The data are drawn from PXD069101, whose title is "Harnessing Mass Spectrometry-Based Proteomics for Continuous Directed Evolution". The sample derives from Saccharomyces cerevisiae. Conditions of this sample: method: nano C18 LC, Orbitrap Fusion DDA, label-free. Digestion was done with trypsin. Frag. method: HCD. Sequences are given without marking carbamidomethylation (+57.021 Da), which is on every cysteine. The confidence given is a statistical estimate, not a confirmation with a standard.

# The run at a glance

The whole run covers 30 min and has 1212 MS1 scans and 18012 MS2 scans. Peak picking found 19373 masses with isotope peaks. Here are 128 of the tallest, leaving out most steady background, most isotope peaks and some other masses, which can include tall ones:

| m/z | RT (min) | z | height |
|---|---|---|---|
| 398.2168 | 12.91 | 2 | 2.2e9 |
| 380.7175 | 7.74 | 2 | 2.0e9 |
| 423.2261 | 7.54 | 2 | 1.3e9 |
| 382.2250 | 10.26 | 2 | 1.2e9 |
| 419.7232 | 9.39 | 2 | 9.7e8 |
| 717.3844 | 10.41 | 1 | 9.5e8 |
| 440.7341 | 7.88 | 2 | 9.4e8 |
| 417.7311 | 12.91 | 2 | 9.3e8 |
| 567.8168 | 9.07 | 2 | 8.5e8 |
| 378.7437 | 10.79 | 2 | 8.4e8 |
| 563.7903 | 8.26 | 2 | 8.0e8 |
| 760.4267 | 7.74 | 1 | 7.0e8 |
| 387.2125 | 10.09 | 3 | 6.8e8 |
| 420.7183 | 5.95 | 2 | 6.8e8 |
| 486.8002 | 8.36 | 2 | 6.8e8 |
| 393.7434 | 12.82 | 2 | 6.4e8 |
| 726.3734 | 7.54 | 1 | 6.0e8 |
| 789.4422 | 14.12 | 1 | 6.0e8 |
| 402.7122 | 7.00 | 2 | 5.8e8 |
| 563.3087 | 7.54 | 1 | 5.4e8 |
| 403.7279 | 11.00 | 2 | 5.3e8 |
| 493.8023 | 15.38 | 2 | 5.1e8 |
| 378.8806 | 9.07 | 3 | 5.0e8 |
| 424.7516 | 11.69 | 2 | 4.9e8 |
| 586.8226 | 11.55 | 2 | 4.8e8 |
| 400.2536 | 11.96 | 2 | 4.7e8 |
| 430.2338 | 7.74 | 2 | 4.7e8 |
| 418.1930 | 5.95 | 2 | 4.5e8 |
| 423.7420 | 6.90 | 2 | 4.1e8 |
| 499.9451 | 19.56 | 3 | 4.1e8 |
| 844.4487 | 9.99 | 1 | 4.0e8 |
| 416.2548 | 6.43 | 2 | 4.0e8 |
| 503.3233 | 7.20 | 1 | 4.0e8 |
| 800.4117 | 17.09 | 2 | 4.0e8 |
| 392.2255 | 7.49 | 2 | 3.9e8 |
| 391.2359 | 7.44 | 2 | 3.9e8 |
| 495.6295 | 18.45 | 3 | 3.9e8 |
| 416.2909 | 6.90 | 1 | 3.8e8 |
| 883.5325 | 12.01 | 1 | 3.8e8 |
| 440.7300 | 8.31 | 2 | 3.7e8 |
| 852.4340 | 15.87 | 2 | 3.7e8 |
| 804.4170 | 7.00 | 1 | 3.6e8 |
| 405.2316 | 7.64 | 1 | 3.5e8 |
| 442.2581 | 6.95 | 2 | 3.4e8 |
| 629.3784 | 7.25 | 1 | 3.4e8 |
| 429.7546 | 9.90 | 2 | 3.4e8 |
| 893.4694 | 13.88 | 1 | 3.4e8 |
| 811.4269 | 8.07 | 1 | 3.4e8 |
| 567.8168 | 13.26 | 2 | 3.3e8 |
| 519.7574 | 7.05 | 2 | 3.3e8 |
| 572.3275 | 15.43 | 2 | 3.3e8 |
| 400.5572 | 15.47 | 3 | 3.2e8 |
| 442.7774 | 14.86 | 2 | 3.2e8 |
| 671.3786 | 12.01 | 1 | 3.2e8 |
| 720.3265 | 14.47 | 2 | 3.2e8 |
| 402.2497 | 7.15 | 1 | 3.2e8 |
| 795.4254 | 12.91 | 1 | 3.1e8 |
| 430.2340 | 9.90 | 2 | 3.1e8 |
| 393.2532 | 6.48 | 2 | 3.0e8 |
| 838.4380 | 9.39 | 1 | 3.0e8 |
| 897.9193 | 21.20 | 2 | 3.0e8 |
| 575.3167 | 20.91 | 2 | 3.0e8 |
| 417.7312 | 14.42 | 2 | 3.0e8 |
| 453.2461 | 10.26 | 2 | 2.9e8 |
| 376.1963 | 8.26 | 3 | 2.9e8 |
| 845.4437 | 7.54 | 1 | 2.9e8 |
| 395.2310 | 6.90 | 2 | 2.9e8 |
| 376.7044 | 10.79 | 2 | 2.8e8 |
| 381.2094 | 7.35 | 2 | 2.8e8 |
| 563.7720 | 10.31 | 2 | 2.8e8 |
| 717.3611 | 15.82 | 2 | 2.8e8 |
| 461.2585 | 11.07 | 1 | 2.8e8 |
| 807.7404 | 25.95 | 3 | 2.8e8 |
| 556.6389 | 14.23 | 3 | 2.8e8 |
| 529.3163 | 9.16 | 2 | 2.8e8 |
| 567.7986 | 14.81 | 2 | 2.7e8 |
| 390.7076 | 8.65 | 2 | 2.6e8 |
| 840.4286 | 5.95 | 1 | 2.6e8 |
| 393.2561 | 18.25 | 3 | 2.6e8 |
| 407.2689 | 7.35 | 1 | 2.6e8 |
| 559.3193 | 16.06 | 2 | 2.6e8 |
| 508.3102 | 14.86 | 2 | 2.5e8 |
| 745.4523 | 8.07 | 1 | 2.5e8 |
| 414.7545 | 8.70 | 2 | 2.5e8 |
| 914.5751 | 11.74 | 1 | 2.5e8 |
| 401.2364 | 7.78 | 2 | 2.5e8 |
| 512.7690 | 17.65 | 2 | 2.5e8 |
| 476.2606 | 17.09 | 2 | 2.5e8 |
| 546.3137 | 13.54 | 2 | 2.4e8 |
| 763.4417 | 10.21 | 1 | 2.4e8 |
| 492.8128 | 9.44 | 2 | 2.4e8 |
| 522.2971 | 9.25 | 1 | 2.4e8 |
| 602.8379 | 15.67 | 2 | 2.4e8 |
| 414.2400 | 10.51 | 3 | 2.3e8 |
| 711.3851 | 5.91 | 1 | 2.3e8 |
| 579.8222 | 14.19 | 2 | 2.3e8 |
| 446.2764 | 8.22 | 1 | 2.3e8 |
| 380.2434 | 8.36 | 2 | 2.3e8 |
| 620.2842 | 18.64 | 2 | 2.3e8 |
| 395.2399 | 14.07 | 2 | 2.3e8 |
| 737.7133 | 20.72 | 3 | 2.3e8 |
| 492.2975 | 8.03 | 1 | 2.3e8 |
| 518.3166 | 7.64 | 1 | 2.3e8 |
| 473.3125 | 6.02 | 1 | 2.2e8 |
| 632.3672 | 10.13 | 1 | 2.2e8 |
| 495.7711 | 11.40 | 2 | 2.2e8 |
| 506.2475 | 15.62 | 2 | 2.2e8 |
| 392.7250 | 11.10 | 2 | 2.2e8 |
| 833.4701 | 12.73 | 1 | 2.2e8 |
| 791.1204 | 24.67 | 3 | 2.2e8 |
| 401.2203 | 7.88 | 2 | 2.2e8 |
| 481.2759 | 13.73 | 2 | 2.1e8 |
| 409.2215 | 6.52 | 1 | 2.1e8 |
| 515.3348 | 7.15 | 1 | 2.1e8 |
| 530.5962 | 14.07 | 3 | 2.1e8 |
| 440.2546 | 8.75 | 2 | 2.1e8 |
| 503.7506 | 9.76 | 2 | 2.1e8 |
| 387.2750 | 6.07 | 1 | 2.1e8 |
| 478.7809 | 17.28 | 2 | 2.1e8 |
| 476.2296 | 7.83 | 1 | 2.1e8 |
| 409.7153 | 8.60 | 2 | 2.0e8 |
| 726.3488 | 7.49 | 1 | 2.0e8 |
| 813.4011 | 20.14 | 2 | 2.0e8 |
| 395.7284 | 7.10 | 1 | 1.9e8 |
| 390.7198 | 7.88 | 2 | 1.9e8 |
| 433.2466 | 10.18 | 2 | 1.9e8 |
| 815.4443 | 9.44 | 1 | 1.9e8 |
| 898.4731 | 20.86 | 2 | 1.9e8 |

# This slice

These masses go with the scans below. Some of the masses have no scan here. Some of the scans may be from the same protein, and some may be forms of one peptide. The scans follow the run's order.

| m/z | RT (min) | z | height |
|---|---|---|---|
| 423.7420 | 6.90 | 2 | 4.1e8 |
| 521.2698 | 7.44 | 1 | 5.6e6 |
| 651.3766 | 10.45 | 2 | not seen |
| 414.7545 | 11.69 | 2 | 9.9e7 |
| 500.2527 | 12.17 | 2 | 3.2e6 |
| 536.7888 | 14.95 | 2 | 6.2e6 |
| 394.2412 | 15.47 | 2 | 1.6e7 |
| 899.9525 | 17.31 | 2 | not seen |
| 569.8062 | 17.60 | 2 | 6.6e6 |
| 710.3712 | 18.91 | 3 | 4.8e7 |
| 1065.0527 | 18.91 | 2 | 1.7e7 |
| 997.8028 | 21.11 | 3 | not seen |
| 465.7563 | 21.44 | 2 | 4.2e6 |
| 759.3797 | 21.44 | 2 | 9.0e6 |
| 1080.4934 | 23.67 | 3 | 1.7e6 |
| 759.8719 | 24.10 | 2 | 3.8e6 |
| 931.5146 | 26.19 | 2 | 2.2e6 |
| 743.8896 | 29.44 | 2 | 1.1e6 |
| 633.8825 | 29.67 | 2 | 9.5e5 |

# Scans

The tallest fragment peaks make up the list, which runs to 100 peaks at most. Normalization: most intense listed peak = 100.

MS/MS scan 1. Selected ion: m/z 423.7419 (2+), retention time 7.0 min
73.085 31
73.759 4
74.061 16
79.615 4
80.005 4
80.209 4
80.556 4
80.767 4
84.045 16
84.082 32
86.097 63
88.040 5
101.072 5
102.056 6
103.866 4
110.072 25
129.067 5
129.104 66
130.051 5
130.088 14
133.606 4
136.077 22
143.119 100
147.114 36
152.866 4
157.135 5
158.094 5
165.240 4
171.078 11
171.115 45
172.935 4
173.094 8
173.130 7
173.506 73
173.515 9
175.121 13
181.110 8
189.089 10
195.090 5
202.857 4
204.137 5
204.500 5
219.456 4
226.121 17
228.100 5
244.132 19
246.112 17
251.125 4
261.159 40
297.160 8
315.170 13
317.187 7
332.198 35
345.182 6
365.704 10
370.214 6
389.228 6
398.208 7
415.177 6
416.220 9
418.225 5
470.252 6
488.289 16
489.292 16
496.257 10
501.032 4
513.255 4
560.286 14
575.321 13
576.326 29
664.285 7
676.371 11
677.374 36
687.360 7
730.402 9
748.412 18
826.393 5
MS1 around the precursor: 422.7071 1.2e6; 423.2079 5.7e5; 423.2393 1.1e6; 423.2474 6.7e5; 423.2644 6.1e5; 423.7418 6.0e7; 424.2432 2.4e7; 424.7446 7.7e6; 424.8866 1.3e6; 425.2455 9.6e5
Labelled peaks: 147.114 (y_1 +K), 261.159 (y_2 +N), 332.198 (y_3 +A), 488.289 (y_5 +GV), 575.321 (y_6 +S), 676.371 (y_7 +T), 171.115 (b_2 +VA), 416.220 (b_5 +TSG), 129.104 (y_1-18), 130.088 (y_1-17), 244.132 (y_2-17), 315.170 (y_3-17), 398.208 (b_5-18), 143.119 (a_2), 228.100 (int. TSG-18), 246.112 (int. TSG), 345.182 (int. TSGV), 74.061 (immonium T), 84.082 (immonium K-17)
ID: VATSGVANK
Match confidence: very strong, 99%
Protein: 5-methyltetrahydropteroyltriglutamate--homocysteine methyltransferase (MET6, P05694)

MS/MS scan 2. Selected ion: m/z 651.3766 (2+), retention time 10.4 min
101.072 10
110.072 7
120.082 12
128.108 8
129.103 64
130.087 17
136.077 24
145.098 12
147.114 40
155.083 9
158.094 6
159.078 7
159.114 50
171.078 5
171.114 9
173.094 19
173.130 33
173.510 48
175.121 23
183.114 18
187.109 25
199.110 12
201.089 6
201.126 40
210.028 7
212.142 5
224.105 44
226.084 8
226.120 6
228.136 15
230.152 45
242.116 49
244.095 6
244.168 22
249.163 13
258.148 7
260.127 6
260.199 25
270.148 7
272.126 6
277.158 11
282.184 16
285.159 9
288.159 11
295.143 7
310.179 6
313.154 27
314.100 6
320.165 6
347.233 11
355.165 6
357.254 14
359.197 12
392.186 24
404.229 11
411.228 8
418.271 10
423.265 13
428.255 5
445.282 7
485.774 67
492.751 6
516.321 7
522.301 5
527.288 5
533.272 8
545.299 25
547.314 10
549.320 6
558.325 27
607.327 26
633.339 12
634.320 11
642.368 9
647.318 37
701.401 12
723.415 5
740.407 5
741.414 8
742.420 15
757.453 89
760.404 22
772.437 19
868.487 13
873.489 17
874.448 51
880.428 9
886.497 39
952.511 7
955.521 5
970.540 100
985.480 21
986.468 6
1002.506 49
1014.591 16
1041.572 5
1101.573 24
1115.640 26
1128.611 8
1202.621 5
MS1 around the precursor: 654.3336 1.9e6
Labelled peaks: 147.114 (y_1 +K), 260.199 (y_2 +I), 347.233 (y_3 +S), 418.271 (y_4 +A), 547.314 (y_5 +E), 757.453 (y_7 +PI), 886.497 (y_8 +E), 1014.591 (y_9 +K), 1115.640 (y_10 +T), 558.325 (y_10^2), 187.109 (b_2 +SV), 288.159 (b_3 +T), 545.299 (b_5 +KE), 955.521 (b_9), 129.103 (y_1-18), 130.087 (y_1-17), 868.487 (y_8-18), 549.320 (y_10-18^2), 270.148 (b_3-18), 527.288 (b_5-18), 159.114 (a_2), 642.368 (precursor-18^2), 359.197 (int. TKE), 411.228 (int. PIEA)
ID: SVTKEPIEASIK
Match confidence: very strong, 99%
Protein: Protein ARG5,6, mitochondrial (ARG5,6, Q01217)

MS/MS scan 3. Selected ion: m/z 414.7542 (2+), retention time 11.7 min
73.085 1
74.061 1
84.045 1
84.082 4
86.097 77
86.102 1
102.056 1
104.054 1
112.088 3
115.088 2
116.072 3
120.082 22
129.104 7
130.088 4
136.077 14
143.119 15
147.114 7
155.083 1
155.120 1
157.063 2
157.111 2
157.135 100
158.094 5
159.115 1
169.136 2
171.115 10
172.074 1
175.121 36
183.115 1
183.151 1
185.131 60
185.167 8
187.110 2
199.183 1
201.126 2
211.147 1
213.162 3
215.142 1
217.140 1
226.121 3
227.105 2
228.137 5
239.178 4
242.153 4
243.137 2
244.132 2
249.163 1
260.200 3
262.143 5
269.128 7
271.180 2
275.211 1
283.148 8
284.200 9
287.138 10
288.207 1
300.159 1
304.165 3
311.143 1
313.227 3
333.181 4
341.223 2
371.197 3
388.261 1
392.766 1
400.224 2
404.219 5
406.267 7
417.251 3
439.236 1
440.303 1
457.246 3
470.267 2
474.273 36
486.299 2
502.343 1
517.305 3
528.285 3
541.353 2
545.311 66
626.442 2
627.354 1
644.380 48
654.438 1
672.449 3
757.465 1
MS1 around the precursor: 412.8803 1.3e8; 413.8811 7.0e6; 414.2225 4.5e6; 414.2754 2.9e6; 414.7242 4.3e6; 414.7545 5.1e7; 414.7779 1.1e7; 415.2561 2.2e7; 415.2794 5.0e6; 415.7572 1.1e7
Labelled peaks: 175.121 (y_1 +R), 304.165 (y_2 +E), 474.273 (y_4 +AV), 644.380 (y_6 +GL), 757.465 (y_7 +L), 185.131 (b_2 +AL), 242.153 (b_3 +G), 157.111 (y_1-18), 158.094 (y_1-17), 287.138 (y_2-17), 457.246 (y_4-17), 627.354 (y_6-17), 157.135 (a_2), 143.119 (int. LG-28), 171.115 (int. LG), 284.200 (int. LGL), 300.159 (int. AVE), 341.223 (int. GLAV), 84.045 (immonium E-18), 86.097 (immonium L/I), 102.056 (immonium E), 112.088 (immonium R-17)
ID: ALGLAVER
Match confidence: very weak, 25%
Competing matches: ALGALVER (very weak, 15%)
These differ by one swap of neighbours.

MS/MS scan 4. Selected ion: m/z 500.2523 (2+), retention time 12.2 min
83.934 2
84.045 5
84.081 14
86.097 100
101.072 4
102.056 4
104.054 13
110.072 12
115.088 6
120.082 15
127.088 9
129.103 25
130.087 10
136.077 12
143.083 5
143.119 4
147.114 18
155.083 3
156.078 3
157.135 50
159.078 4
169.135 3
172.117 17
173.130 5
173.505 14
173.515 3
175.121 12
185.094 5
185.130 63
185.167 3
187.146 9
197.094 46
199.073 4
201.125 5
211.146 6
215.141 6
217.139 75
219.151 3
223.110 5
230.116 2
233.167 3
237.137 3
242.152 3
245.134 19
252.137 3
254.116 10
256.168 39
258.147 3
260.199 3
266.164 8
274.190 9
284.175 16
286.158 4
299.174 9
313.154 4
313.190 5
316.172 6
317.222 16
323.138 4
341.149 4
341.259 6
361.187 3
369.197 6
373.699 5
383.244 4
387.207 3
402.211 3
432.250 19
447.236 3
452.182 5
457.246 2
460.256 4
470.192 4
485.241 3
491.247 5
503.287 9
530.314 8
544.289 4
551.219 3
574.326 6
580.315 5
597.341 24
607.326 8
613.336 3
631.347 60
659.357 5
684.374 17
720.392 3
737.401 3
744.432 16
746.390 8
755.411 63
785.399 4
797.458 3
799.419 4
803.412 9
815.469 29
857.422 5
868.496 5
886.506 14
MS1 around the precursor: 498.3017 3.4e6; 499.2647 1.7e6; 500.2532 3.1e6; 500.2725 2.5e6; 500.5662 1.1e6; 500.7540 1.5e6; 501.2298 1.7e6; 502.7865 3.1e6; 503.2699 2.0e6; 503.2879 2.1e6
Labelled peaks: 175.121 (y_1 +R), 361.187 (y_3 +GE), 460.256 (y_4 +V), 607.326 (y_5 +F), 857.422 (y_7 +SY), 143.083 (b_2 +AA), 230.116 (b_3 +S), 115.088 (a_2), 491.247 (precursor-18^2), 84.045 (immonium E-18), 102.056 (immonium E), 120.082 (immonium F), 136.077 (immonium Y)
ID: AASYFVGER
Match confidence: strong, 90%
Protein: tRNA pseudouridine(38/39) synthase (DEG1, P31115)

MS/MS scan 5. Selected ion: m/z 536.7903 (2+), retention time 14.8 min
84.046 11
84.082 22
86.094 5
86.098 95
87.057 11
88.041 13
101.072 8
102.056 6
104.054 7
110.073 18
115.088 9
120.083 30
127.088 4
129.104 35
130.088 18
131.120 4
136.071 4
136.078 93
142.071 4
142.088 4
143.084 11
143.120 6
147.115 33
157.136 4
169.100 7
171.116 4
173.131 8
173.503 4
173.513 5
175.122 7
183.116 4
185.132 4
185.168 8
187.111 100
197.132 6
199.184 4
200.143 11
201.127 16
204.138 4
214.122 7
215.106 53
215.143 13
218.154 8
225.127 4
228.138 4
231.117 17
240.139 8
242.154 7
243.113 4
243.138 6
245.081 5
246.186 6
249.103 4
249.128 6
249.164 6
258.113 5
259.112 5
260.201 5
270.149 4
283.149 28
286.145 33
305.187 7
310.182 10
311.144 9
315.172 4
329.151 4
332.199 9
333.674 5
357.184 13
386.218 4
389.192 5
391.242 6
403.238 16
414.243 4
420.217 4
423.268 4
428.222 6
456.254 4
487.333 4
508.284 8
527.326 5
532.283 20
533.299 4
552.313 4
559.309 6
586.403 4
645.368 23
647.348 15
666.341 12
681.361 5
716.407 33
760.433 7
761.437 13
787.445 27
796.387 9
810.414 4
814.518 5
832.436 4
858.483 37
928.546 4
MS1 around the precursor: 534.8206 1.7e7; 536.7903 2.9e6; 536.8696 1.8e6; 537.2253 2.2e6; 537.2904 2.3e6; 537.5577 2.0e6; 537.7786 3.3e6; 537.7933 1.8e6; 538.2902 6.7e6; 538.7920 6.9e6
Labelled peaks: 147.115 (y_1 +K), 218.154 (y_2 +A), 332.199 (y_3 +N), 403.238 (y_4 +A), 532.283 (y_5 +E), 645.368 (y_6 +L), 716.407 (y_7 +A), 787.445 (y_8 +A), 858.483 (y_9 +A), 215.106 (b_2 +DV), 286.145 (b_3 +A), 357.184 (b_4 +A), 428.222 (b_5 +A), 129.104 (y_1-18), 130.088 (y_1-17), 200.143 (y_2-18), 201.127 (y_2-17), 315.172 (y_3-17), 88.041 (a_1), 187.111 (a_2), 115.088 (int. AA-28), 143.084 (int. AA), 143.120 (int. VA-28), 157.136 (int. AL-28), 171.116 (int. VA), 185.132 (int. AL), 214.122 (int. AAA), 215.143 (int. LE-28), 225.127 (int. LE-18), 242.154 (int. VAA), 243.138 (int. LE), 84.046 (immonium E-18), 84.082 (immonium K-17), 86.098 (immonium L/I), 87.057 (immonium N), 102.056 (immonium E)
ID: DVAAALEANAK
Match confidence: very strong, 99%
Protein: 5-methyltetrahydropteroyltriglutamate--homocysteine methyltransferase (MET6, P05694)

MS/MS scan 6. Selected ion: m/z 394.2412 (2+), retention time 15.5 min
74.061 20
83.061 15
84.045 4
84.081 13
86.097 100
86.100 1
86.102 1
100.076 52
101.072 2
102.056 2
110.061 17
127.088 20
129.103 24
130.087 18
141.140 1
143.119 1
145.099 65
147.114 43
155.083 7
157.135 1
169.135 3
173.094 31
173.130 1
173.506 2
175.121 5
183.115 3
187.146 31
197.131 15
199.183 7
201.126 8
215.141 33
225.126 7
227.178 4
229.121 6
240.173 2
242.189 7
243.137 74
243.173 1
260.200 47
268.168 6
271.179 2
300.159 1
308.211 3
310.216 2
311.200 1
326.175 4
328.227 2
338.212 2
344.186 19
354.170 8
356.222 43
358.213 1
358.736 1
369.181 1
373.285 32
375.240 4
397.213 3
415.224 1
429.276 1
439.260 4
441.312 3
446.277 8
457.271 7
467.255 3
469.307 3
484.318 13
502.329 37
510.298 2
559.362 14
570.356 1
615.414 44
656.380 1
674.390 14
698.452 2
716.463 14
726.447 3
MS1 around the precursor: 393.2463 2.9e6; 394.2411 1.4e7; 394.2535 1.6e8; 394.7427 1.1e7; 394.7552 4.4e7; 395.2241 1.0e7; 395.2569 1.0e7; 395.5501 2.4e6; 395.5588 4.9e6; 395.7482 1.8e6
Labelled peaks: 175.121 (y_1 +R), 375.240 (y_3 +SI), 446.277 (y_4 +A), 559.362 (y_5 +L), 674.390 (y_6 +D), 229.121 (b_2 +ID), 271.179 (y_2-17), 358.213 (y_3-17), 656.380 (y_6-18), 201.126 (a_2), 86.097 (immonium L/I)
ID: IDLASIR
Match confidence: very strong, 98%
Protein: ATP-dependent 6-phosphofructokinase subunit alpha (PFK1, P16861)

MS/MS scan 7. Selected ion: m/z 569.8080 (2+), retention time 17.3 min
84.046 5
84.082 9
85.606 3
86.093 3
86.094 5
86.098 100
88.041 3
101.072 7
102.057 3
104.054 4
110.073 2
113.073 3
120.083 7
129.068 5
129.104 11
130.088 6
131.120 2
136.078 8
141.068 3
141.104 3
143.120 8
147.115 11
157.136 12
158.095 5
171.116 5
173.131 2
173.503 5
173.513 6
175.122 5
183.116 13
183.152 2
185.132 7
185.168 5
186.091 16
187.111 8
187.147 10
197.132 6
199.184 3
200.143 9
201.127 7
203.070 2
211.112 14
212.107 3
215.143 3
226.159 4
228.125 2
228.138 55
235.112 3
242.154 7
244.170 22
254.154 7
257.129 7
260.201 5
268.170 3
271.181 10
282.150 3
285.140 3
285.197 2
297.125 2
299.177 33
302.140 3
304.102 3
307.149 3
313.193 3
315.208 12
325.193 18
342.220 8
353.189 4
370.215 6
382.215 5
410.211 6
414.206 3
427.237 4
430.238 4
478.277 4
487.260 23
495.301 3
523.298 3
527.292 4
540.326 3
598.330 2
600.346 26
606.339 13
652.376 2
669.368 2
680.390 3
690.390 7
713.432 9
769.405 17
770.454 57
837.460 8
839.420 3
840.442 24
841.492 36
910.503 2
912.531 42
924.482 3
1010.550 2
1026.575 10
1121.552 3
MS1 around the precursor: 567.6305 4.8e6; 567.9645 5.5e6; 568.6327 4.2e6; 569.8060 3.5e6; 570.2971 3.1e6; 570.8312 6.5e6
Labelled peaks: 147.115 (y_1 +K), 260.201 (y_2 +L), 478.277 (y_4 +SM), 606.339 (y_6 +GA), 769.405 (y_7 +Y), 840.442 (y_8 +A), 1010.550 (y_10 +GL), 129.068 (b_2 +GA), 186.091 (b_3 +G), 299.177 (b_4 +L), 370.215 (b_5 +A), 129.104 (y_1-18), 130.088 (y_1-17), 101.072 (a_2), 158.095 (a_3), 271.181 (a_4), 342.220 (a_5), 242.154 (int. AGL), 313.193 (int. AGLA), 84.082 (immonium K-17), 86.098 (immonium L/I), 104.054 (immonium M), 136.078 (immonium Y)
ID: GAGLAYGASMLK
Match confidence: very strong, 99%
Protein: Uncharacterized protein YOL098C (YOL098C, Q12496)

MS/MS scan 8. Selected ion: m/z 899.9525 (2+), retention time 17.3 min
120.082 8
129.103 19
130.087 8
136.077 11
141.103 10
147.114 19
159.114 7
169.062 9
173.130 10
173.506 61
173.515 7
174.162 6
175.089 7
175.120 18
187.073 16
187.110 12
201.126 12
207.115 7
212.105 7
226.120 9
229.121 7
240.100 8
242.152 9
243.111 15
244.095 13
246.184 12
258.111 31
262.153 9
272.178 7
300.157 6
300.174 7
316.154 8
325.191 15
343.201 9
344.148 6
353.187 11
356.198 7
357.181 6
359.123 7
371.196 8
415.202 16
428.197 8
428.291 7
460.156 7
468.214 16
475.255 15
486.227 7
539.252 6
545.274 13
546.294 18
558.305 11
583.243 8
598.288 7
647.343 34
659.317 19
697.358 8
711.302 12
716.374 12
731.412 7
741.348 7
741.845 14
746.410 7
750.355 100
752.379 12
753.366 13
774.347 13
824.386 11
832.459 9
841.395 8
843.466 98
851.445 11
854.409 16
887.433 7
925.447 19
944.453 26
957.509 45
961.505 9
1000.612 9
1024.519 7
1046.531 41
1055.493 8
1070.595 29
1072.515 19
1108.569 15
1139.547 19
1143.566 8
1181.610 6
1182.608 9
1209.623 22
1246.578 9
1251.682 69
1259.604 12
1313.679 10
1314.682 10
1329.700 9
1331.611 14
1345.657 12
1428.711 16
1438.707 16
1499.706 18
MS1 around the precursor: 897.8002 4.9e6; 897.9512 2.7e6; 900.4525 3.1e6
Labelled peaks: 147.114 (y_1 +K), 246.184 (y_2 +V), 475.255 (y_4 +ND), 546.294 (y_5 +A), 647.343 (y_6 +T), 746.410 (y_7 +V), 843.466 (y_8 +P), 957.509 (y_9 +N), 1070.595 (y_10 +L), 1313.679 (y_12 +DQ), 1428.711 (y_13 +D), 187.073 (b_2 +EG), 258.111 (b_3 +A), 371.196 (b_4 +L), 486.227 (b_5 +D), 1438.707 (b_14), 129.103 (y_1-18), 130.087 (y_1-17), 343.201 (y_3-18), 169.062 (b_2-18), 240.100 (b_3-18), 353.187 (b_4-18), 468.214 (b_5-18), 583.243 (b_6-18), 711.302 (b_7-18), 824.386 (b_8-18), 242.152 (int. GAL), 300.157 (int. ALD), 325.191 (int. LNP), 344.148 (int. LDD), 356.198 (int. QLN), 357.181 (int. DQL), 359.123 (int. DDQ), 598.288 (int. PVTAND), 1314.682 (y_12 iso1)
ID: EGALDDQLNPVTANDVK
Match confidence: very strong, 99%
Protein: ATP-dependent 6-phosphofructokinase subunit alpha (PFK1, P16861)

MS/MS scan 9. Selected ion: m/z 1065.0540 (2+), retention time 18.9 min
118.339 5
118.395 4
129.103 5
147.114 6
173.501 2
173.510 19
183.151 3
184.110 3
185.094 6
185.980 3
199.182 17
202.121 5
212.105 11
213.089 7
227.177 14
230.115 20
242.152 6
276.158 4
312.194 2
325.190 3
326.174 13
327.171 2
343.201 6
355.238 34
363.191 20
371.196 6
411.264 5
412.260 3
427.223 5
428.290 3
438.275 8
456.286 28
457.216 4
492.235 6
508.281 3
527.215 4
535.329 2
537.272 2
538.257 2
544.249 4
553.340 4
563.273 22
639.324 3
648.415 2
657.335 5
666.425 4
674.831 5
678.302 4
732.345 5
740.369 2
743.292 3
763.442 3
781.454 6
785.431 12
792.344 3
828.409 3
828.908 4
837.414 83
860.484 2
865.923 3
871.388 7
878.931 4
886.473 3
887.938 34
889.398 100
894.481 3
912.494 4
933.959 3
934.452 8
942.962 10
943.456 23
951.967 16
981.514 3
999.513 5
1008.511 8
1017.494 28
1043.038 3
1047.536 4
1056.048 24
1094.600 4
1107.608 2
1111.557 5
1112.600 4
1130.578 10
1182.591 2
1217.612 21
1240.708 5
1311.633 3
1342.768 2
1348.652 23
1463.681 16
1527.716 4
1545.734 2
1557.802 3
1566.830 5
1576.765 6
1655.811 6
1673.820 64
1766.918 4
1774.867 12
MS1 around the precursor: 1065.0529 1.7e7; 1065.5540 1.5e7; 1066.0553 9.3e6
Labelled peaks: 147.114 (y_1 +K), 276.158 (y_2 +E), 363.191 (y_3 +S), 492.235 (y_4 +E), 563.273 (y_5 +A), 678.302 (y_6 +D), 792.344 (y_7 +N), 889.398 (y_8 +P), 1017.494 (y_9 +K), 1130.578 (y_10 +L), 1217.612 (y_11 +S), 1348.652 (y_12 +M), 674.831 (y_12^2), 1463.681 (y_13 +D), 732.345 (y_13^2), 1576.765 (y_14 +I), 1673.820 (y_15 +P), 837.414 (y_15^2), 1774.867 (y_16 +T), 887.938 (y_16^2), 951.967 (y_17^2 +Q), 1008.511 (y_18^2 +L), 227.177 (b_2 +LL), 355.238 (b_3 +Q), 456.286 (b_4 +T), 553.340 (b_5 +P), 666.425 (b_6 +I), 781.454 (b_7 +D), 912.494 (b_8 +M), 1240.708 (b_11 +SLK), 1566.830 (b_14 +PND), 1766.918 (b_16 +AE), 129.103 (y_1-18), 871.388 (y_8-18), 1655.811 (y_15-18), 828.409 (y_15-18^2), 828.908 (y_15-17^2), 878.931 (y_16-18^2), 942.962 (y_17-18^2), 943.456 (y_17-17^2), 438.275 (b_4-18), 535.329 (b_5-18), 648.415 (b_6-18), 763.442 (b_7-18), 894.481 (b_8-18), 981.514 (b_9-18), 1094.600 (b_10-18), 199.182 (a_2), 428.290 (a_4), 1056.048 (precursor-18^2), 184.110 (int. PN-28), 202.121 (int. QT-28), 212.105 (int. PN), 230.115 (int. QT), 242.152 (int. LQ), 312.194 (int. TPI), 325.190 (int. LQT-18), 326.174 (int. PID), 327.171 (int. QTP), 343.201 (int. LQT), 427.223 (int. TPID), 457.216 (int. PIDM), 527.215 (int. PNDAE), 544.249 (int. PIDMS), 657.335 (int. PIDMSL)
ID: LLQTPIDMSLKPNDAESEK
Match confidence: very strong, 99%
Protein: Pyruvate decarboxylase isozyme 1 (PDC1, P06169)

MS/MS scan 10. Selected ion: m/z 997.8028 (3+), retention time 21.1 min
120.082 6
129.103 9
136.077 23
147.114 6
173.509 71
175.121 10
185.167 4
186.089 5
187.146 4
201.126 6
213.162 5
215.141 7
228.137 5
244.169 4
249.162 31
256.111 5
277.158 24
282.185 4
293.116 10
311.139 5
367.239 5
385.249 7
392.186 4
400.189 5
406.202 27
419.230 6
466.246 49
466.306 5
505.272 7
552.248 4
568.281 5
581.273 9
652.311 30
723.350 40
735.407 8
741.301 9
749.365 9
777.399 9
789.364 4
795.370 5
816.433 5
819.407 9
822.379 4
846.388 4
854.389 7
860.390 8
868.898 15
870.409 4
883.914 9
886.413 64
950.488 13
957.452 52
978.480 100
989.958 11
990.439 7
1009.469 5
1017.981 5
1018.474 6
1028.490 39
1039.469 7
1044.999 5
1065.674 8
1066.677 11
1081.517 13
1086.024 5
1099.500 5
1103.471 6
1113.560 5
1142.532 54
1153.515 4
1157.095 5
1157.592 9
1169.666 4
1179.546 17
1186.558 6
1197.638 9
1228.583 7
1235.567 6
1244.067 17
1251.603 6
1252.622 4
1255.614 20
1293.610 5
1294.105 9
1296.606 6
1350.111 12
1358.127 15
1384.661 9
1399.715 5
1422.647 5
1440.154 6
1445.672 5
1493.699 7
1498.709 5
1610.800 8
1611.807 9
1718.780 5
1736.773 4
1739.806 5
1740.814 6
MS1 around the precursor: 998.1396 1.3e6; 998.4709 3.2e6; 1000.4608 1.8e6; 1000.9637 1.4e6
Labelled peaks: 175.121 (y_1 +R), 466.246 (y_4 +GYA), 581.273 (y_5 +D), 652.311 (y_6 +A), 723.350 (y_7 +A), 886.413 (y_8 +Y), 957.452 (y_9 +A), 1028.490 (y_10 +A), 1142.532 (y_11 +N), 1255.614 (y_12 +L), 1384.661 (y_13 +E), 1498.709 (y_14 +N), 1740.814 (y_17 +GNA), 1179.546 (y_22^2), 1244.067 (y_23^2 +E), 1293.610 (y_24^2 +V), 1358.127 (y_25^2 +E), 277.158 (b_2 +IY), 406.202 (b_3 +E), 505.272 (b_4 +V), 822.379 (b_7 +EGM), 978.480 (b_8 +R), 1251.603 (b_10 +W(ox)A), 1493.699 (b_13 +GNA), 1736.773 (b_15 +NE), 868.898 (b_15^2), 1017.981 (b_18^2 +LNA), 1235.567 (y_23-17^2), 795.370 (b_14-18^2), 1718.780 (b_15-18), 860.390 (b_15-17^2), 1009.469 (b_18-17^2), 249.162 (a_2), 950.488 (a_8), 186.089 (int. NA), 228.137 (int. LN), 293.116 (int. YE), 392.186 (int. YEV), 136.077 (immonium Y), 1018.474 (b_18^2 iso1), 1294.105 (y_24^2 iso1)
ID: IYEVEGMRW(ox)AGNANELNAAYAADGYAR
Match confidence: weak, 60%
Competing matches: IYEVEGM(ox)RWAGNANELNAAYAADGYAR (very weak, 35%)
The fragments leave the site open.
Protein: Pyruvate decarboxylase isozyme 1 (PDC1, P06169)

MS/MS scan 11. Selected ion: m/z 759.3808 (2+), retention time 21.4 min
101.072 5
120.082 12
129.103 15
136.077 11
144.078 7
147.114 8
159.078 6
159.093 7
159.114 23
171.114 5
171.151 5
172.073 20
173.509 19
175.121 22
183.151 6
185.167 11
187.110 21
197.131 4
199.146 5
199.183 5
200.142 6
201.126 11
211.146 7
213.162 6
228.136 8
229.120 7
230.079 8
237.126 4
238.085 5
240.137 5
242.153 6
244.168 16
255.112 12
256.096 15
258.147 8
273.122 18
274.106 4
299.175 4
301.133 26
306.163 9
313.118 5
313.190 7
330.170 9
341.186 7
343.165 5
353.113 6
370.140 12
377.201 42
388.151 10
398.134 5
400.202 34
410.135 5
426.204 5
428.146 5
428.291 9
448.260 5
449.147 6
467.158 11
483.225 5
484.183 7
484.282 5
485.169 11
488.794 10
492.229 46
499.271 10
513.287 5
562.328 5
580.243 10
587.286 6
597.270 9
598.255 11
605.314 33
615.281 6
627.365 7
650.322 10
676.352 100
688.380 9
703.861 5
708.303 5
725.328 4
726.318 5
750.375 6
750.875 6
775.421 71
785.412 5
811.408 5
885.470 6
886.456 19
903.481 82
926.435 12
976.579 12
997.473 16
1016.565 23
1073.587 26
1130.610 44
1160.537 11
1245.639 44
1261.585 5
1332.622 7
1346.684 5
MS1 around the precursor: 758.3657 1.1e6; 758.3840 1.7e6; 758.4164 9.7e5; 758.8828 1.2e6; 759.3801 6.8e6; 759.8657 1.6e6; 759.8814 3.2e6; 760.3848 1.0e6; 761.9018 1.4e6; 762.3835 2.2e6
Labelled peaks: 175.121 (y_1 +R), 306.163 (y_2 +M), 377.201 (y_3 +A), 492.229 (y_4 +D), 605.314 (y_5 +I), 676.352 (y_6 +A), 775.421 (y_7 +V), 903.481 (y_8 +Q), 1016.565 (y_9 +L), 1073.587 (y_10 +G), 1130.610 (y_11 +G), 1245.639 (y_12 +D), 1346.684 (y_13 +T), 172.073 (b_2 +NG), 273.122 (b_3 +T), 388.151 (b_4 +D), 615.281 (b_7 +GGL), 885.470 (y_8-18), 886.456 (y_8-17), 255.112 (b_3-18), 256.096 (b_3-17), 370.140 (b_4-18), 428.146 (b_5-17), 484.183 (b_6-18), 485.169 (b_6-17), 597.270 (b_7-18), 598.255 (b_7-17), 725.328 (b_8-18), 726.318 (b_8-17), 144.078 (a_2), 587.286 (a_7), 750.375 (precursor-18^2), 750.875 (precursor-17^2), 159.078 (int. GT), 171.114 (int. GL), 200.142 (int. QV-28), 201.126 (int. ID-28), 228.136 (int. QV), 229.120 (int. ID), 230.079 (int. DGG), 242.153 (int. LQ), 274.106 (int. GTD), 299.175 (int. GLQ), 343.165 (int. DGGL), 101.072 (immonium Q)
ID: NGTDGGLQVAIDAMR
Match confidence: very strong, 99%
Protein: Phospho-2-dehydro-3-deoxyheptonate aldolase, phenylalanine-inhibited (ARO3, P14843)

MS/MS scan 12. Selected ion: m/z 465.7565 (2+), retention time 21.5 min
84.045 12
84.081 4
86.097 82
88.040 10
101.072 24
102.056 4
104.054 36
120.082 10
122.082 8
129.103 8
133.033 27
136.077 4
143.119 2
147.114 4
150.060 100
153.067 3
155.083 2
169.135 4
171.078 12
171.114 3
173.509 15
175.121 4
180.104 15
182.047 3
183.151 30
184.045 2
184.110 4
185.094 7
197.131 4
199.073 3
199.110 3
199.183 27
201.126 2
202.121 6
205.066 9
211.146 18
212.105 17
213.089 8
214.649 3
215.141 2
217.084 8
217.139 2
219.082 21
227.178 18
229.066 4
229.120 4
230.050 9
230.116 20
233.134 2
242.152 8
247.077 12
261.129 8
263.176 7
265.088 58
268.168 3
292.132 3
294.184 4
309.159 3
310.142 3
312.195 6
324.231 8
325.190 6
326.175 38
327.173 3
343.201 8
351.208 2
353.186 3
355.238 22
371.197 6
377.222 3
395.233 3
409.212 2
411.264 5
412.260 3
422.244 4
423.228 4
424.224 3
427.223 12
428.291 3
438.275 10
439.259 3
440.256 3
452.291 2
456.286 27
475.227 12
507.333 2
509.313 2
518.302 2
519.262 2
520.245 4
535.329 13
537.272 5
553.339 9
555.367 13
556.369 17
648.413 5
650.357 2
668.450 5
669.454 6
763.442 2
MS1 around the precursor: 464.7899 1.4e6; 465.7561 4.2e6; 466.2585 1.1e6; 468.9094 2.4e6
Against scan 9, the neutral mass is about 1198.59 Da lighter. Shared peaks include scan 9's b_2, b_3, b_4 and b_5. Moved by the same mass: scan 9's y_12 to 150.060 (y_1 here), y_13 to 265.088 (y_2 here), y_15 to 475.227 (y_4 here).
Labelled peaks: 150.060 (y_1 +M), 265.088 (y_2 +D), 475.227 (y_4 +PI), 227.178 (b_2 +LL), 355.238 (b_3 +Q), 456.286 (b_4 +T), 553.339 (b_5 +P), 247.077 (y_2-18), 438.275 (b_4-18), 439.259 (b_4-17), 535.329 (b_5-18), 648.413 (b_6-18), 763.442 (b_7-18), 199.183 (a_2), 428.291 (a_4), 171.114 (int. TP-28), 183.151 (int. PI-28), 199.110 (int. TP), 201.126 (int. ID-28), 202.121 (int. QT-28), 211.146 (int. PI), 212.105 (int. QT-18), 229.120 (int. ID), 230.116 (int. QT), 242.152 (int. LQ), 294.184 (int. TPI-18), 312.195 (int. TPI), 325.190 (int. LQT-18), 326.175 (int. PID), 343.201 (int. LQT), 427.223 (int. TPID), 440.256 (int. LQTP), 84.045 (immonium Q-17), 86.097 (immonium L/I), 88.040 (immonium D), 101.072 (immonium Q), 104.054 (immonium M)
ID: LLQTPIDM
Match confidence: very strong, 99%
Protein: Pyruvate decarboxylase isozyme 1 (PDC1, P06169)

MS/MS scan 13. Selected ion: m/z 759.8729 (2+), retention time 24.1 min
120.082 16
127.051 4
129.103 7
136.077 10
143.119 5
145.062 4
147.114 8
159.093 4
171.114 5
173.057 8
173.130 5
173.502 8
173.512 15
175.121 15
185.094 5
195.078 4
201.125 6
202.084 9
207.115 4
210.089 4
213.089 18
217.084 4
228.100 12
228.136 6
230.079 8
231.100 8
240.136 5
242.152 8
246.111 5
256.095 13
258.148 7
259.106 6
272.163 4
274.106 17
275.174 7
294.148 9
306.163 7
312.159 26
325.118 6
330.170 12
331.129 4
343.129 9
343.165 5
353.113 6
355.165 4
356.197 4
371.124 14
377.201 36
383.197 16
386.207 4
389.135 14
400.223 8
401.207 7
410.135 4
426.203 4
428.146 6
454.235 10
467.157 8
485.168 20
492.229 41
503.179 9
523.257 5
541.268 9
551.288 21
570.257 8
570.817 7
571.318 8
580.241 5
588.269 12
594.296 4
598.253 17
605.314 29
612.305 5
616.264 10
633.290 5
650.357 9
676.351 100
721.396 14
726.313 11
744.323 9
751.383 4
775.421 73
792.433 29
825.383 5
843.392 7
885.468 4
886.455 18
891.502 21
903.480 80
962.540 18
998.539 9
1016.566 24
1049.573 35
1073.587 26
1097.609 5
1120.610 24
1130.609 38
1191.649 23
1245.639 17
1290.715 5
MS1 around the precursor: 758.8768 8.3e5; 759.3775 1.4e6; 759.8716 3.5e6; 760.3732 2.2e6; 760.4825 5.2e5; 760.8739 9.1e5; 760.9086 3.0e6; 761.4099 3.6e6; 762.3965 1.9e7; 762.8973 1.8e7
Compared with scan 11, the neutral mass is about 0.98 Da heavier. The peaks in common include that scan's y_5, y_6, y_7, y_8, y_9, y_10, y_11 and y_12. Moved by the same mass: that scan's b_2 to 173.057, b_3 to 274.106, b_4 to 389.135, b_7 to 616.264.
Labelled peaks: 175.121 (y_1 +R), 306.163 (y_2 +M), 377.201 (y_3 +A), 492.229 (y_4 +D), 605.314 (y_5 +I), 676.351 (y_6 +A), 775.421 (y_7 +V), 903.480 (y_8 +Q), 1016.566 (y_9 +L), 1073.587 (y_10 +G), 1130.609 (y_11 +G), 1245.639 (y_12 +D), 173.057 (b_2 +N(deam)G), 274.106 (b_3 +T), 389.135 (b_4 +D), 503.179 (b_6 +GG), 616.264 (b_7 +L), 744.323 (b_8 +Q), 843.392 (b_9 +V), 885.468 (y_8-18), 886.455 (y_8-17), 256.095 (b_3-18), 371.124 (b_4-18), 428.146 (b_5-18), 485.168 (b_6-18), 598.253 (b_7-18), 726.313 (b_8-18), 825.383 (b_9-18), 145.062 (a_2), 246.111 (a_3), 588.269 (a_7), 143.119 (int. GL-28), 171.114 (int. GL), 217.084 (int. TD), 228.136 (int. QV), 230.079 (int. DGG), 242.152 (int. LQ), 331.129 (int. GTDG), 343.165 (int. DGGL), 356.197 (int. GGLQ)
ID: N(deam)GTDGGLQVAIDAMR
Match confidence: very strong, 99%
Protein: Phospho-2-dehydro-3-deoxyheptonate aldolase, phenylalanine-inhibited (ARO3, P14843)

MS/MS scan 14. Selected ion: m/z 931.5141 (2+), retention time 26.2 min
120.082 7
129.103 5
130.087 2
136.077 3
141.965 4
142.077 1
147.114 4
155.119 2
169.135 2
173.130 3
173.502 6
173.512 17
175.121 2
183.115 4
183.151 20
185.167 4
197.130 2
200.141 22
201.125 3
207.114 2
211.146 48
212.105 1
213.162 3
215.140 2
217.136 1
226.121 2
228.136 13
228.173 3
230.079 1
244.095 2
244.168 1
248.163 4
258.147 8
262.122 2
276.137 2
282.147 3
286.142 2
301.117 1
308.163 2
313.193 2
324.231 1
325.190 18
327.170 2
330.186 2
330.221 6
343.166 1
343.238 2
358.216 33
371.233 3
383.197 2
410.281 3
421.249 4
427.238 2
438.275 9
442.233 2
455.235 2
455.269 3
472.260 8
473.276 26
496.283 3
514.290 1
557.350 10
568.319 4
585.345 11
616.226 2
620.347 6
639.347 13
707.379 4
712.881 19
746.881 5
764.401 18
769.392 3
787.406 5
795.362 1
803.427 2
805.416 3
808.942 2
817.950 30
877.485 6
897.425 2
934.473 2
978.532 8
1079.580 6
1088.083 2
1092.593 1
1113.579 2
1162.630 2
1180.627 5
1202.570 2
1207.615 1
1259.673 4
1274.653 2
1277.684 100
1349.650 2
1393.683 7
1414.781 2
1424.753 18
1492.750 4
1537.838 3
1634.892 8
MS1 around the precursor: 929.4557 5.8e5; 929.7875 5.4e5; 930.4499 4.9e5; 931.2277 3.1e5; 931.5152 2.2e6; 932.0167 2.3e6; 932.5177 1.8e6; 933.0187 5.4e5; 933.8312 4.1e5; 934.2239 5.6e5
Labelled peaks: 147.114 (y_1 +K), 248.163 (y_2 +T), 473.276 (y_4 +PQ), 620.347 (y_5 +F), 707.379 (y_6 +S), 764.401 (y_7 +G), 877.485 (y_8 +I), 978.532 (y_9 +T), 1079.580 (y_10 +T), 1180.627 (y_11 +T), 1277.684 (y_12 +P), 639.347 (y_12^2), 1424.753 (y_13 +F), 712.881 (y_13^2), 1537.838 (y_14 +L), 1634.892 (y_15 +P), 817.950 (y_15^2), 228.136 (b_2 +NL), 325.190 (b_3 +P), 438.275 (b_4 +L), 585.345 (b_5 +F), 129.103 (y_1-18), 130.087 (y_1-17), 455.269 (y_4-18), 1162.630 (y_11-18), 1259.673 (y_12-18), 808.942 (y_15-18^2), 308.163 (b_3-17), 421.249 (b_4-17), 568.319 (b_5-17), 200.141 (a_2), 410.281 (a_4), 557.350 (a_5), 183.151 (int. LP-28), 197.130 (int. TI-18), 211.146 (int. LP), 215.140 (int. TI), 226.121 (int. PQ), 258.147 (int. IGS), 324.231 (int. LPL), 327.170 (int. PQT), 358.216 (int. PLF), 514.290 (int. PTTTI), 120.082 (immonium F)
ID: NLPLFPTTTIGSFPQTK
Match confidence: very strong, 99%
Protein: 5-methyltetrahydropteroyltriglutamate--homocysteine methyltransferase (MET6, P05694)

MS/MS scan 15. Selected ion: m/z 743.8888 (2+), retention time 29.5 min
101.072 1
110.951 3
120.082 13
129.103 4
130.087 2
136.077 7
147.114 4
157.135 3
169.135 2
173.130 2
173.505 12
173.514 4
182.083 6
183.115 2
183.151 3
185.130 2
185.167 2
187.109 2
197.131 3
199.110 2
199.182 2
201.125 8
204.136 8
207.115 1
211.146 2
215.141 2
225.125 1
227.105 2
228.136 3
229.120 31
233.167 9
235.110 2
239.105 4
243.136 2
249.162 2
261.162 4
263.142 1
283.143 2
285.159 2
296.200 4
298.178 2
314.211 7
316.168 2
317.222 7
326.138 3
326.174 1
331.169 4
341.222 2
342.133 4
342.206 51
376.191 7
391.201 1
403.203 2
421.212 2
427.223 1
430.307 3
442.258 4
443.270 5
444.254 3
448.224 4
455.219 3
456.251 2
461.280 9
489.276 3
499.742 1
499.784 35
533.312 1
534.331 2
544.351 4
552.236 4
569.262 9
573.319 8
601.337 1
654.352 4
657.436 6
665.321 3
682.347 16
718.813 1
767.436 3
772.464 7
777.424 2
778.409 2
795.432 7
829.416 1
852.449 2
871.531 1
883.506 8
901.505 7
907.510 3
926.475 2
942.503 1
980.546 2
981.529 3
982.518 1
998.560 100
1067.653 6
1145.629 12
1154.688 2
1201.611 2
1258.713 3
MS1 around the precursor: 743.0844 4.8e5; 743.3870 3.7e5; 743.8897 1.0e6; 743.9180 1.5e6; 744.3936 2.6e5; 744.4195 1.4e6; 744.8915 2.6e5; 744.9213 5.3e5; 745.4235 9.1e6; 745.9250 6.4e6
Labelled peaks: 182.083 (y_1 +Y), 239.105 (y_2 +G), 326.138 (y_3 +S), 829.416 (y_8), 926.475 (y_9 +P), 391.201 (b_3 +YIN), 448.224 (b_4 +G), 249.162 (a_2), 120.082 (immonium F), 136.077 (immonium Y)
ID: YINGLPTVFGVSGY
Match confidence: moderate, 65%
Protein: Protein ARG5,6, mitochondrial (ARG5,6, Q01217), if the peptide is right

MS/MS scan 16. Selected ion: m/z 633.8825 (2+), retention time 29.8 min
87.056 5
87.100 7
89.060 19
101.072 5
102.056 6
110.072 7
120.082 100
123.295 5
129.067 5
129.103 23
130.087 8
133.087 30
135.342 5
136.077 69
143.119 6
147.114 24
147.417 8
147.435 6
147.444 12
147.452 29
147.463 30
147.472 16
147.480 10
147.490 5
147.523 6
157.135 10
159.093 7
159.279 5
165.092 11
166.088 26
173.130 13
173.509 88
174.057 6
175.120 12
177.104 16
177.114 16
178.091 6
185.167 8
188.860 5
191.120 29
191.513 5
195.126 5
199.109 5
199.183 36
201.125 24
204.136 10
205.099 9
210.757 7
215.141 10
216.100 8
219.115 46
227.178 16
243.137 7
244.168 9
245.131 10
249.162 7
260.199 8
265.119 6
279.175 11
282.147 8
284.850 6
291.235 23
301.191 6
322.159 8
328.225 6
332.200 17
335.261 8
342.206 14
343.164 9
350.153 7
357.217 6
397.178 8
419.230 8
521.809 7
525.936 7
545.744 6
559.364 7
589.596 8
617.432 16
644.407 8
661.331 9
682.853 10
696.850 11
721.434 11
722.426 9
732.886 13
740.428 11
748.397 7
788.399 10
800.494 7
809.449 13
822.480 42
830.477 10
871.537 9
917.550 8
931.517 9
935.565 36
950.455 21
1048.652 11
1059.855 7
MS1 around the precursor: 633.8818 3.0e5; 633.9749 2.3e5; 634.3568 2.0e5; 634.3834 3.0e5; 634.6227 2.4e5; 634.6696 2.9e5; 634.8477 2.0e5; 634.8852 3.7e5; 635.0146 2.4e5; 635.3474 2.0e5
Labelled peaks: 147.114 (y_1 +K), 260.199 (y_2 +L), 721.434 (y_6), 822.480 (y_7 +T), 935.565 (y_8 +L), 1048.652 (y_9 +I), 219.115 (b_2 +FA), 332.200 (b_3 +I), 129.103 (y_1-18), 130.087 (y_1-17), 917.550 (y_8-18), 191.120 (a_2), 328.225 (int. ILT), 87.056 (immonium N), 120.082 (immonium F)
ID: FAILTLNSFLK
Match confidence: very strong, 99%
Protein: eIF-2-alpha kinase activator GCN1 (GCN1, P33892)

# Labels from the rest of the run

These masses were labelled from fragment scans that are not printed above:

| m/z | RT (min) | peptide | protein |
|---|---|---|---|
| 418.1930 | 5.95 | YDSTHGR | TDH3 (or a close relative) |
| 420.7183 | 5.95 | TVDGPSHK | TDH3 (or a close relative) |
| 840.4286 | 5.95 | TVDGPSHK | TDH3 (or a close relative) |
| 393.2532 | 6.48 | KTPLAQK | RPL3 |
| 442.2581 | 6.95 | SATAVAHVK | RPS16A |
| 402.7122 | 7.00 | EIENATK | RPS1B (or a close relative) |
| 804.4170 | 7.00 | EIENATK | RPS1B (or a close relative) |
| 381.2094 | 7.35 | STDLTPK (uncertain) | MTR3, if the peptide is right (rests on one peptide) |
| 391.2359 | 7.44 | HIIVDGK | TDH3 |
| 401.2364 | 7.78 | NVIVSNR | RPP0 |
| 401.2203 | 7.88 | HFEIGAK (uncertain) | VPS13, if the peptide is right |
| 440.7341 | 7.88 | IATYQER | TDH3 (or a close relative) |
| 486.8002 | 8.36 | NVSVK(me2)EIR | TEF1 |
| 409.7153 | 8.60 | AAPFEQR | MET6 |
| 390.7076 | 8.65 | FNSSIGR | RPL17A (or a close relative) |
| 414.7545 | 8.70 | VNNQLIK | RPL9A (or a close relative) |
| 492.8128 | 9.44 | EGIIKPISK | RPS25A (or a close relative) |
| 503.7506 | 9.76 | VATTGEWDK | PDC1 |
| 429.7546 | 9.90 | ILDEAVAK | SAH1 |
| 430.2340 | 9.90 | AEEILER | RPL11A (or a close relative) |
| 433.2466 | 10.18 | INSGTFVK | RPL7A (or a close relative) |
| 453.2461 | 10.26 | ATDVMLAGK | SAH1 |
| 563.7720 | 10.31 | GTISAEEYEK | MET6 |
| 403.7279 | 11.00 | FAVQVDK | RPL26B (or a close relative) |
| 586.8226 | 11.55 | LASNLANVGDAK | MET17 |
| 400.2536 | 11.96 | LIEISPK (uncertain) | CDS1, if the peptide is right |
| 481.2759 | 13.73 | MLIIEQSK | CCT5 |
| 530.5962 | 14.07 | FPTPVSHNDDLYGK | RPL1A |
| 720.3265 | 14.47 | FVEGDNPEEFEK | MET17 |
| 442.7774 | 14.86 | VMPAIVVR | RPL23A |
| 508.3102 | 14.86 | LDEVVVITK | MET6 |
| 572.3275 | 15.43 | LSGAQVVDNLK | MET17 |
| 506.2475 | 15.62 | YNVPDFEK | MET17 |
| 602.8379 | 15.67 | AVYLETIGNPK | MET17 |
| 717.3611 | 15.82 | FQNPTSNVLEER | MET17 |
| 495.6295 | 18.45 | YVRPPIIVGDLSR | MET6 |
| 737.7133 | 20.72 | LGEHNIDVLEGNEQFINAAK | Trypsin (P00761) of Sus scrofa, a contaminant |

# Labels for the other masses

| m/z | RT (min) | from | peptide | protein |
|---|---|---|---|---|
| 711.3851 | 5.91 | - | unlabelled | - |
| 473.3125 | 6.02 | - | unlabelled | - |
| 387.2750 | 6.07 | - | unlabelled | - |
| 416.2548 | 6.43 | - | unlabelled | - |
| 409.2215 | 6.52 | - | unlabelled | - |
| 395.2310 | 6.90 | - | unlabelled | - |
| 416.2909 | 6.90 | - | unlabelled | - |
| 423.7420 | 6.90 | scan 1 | VATSGVANK | MET6 |
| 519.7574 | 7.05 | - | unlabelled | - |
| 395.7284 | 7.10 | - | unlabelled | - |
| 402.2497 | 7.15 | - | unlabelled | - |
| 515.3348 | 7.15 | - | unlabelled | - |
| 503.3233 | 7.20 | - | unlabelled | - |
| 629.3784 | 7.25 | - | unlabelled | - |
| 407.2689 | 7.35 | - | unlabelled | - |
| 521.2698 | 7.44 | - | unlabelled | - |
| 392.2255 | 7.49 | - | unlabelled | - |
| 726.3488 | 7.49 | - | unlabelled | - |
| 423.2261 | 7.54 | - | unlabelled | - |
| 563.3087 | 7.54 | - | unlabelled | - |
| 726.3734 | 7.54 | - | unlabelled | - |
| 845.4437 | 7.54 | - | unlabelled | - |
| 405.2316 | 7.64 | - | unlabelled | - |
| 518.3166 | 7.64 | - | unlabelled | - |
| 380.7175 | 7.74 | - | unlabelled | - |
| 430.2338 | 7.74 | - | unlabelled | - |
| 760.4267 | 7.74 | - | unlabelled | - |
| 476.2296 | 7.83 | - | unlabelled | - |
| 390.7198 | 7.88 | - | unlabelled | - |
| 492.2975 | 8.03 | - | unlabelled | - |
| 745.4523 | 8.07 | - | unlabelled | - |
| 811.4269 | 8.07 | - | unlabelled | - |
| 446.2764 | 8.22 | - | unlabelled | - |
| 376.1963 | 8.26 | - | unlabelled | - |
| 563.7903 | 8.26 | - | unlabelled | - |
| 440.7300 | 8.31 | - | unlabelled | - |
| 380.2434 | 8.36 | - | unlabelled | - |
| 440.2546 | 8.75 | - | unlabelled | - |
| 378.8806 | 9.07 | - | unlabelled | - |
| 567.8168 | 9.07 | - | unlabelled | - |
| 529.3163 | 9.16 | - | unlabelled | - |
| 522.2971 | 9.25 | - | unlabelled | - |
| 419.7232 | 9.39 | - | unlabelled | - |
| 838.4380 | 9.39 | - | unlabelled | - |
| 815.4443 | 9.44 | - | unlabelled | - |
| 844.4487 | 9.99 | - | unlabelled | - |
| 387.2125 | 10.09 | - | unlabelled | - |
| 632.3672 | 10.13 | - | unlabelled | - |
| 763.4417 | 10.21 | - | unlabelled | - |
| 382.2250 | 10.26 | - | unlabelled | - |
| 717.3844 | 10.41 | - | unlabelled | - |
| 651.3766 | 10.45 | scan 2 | SVTKEPIEASIK | ARG5,6 |
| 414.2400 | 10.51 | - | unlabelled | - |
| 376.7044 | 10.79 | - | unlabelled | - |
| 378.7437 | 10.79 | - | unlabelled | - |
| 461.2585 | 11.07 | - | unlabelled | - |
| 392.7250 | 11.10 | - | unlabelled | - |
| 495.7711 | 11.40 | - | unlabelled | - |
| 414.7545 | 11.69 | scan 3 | ALGLAVER (only a guess) | - |
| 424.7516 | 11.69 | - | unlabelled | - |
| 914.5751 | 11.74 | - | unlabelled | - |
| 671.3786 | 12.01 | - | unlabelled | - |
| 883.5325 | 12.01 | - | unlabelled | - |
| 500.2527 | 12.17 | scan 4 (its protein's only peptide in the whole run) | AASYFVGER | DEG1 (rests on one peptide) |
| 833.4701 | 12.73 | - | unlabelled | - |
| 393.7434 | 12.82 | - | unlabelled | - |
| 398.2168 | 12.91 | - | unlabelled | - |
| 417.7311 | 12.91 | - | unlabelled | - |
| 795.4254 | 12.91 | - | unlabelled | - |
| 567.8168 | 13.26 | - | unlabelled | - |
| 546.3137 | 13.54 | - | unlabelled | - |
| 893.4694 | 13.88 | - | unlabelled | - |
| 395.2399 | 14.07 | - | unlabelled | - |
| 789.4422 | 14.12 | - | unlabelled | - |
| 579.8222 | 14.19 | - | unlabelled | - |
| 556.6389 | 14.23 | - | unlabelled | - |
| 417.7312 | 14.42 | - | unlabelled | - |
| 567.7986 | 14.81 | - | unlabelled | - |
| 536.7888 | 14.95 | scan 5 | DVAAALEANAK | MET6 |
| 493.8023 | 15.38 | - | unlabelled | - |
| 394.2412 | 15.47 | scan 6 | IDLASIR | PFK1 |
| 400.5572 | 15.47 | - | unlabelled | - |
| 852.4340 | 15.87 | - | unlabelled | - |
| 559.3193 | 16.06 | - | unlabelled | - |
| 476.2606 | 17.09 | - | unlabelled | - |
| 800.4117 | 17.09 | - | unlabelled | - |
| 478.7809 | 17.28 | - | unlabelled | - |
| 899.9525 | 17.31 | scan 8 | EGALDDQLNPVTANDVK | PFK1 |
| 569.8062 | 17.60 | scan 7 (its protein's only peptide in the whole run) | GAGLAYGASMLK | YOL098C (rests on one peptide) |
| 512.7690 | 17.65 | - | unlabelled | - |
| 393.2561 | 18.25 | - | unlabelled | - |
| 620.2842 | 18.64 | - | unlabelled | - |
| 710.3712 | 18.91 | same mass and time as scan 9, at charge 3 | LLQTPIDMSLKPNDAESEK | PDC1 |
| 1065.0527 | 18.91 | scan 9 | LLQTPIDMSLKPNDAESEK | PDC1 |
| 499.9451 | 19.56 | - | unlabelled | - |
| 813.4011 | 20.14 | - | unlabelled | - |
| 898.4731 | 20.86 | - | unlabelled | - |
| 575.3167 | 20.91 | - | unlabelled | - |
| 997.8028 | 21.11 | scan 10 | IYEVEGMRW(ox)AGNANELNAAYAADGYAR (site uncertain) | PDC1 |
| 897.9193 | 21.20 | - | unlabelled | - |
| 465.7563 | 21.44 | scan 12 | LLQTPIDM | PDC1 |
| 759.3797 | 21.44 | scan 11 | NGTDGGLQVAIDAMR | ARO3 |
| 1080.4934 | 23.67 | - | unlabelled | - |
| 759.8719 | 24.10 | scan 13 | N(deam)GTDGGLQVAIDAMR | ARO3 |
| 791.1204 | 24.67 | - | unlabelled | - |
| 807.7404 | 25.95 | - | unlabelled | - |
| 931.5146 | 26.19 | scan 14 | NLPLFPTTTIGSFPQTK | MET6 |
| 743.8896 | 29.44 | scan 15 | YINGLPTVFGVSGY (uncertain) | ARG5,6, if the peptide is right |
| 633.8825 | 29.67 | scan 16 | FAILTLNSFLK | GCN1 |

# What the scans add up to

- Scans 1, 5 and 14: 3 peptides of 5-methyltetrahydropteroyltriglutamate--homocysteine methyltransferase (MET6, P05694). These scans cover residues 379-389, 435-451 and 641-649 of its 767 residues.
- Scans 6 and 8: 2 peptides of ATP-dependent 6-phosphofructokinase subunit alpha (PFK1, P16861). These scans cover residues 455-471 and 794-800 of its 987 residues.
- Scans 9, 10 and 12: 3 peptides of Pyruvate decarboxylase isozyme 1 (PDC1, P06169). These scans cover residues 37-63 and 180-198 of its 563 residues.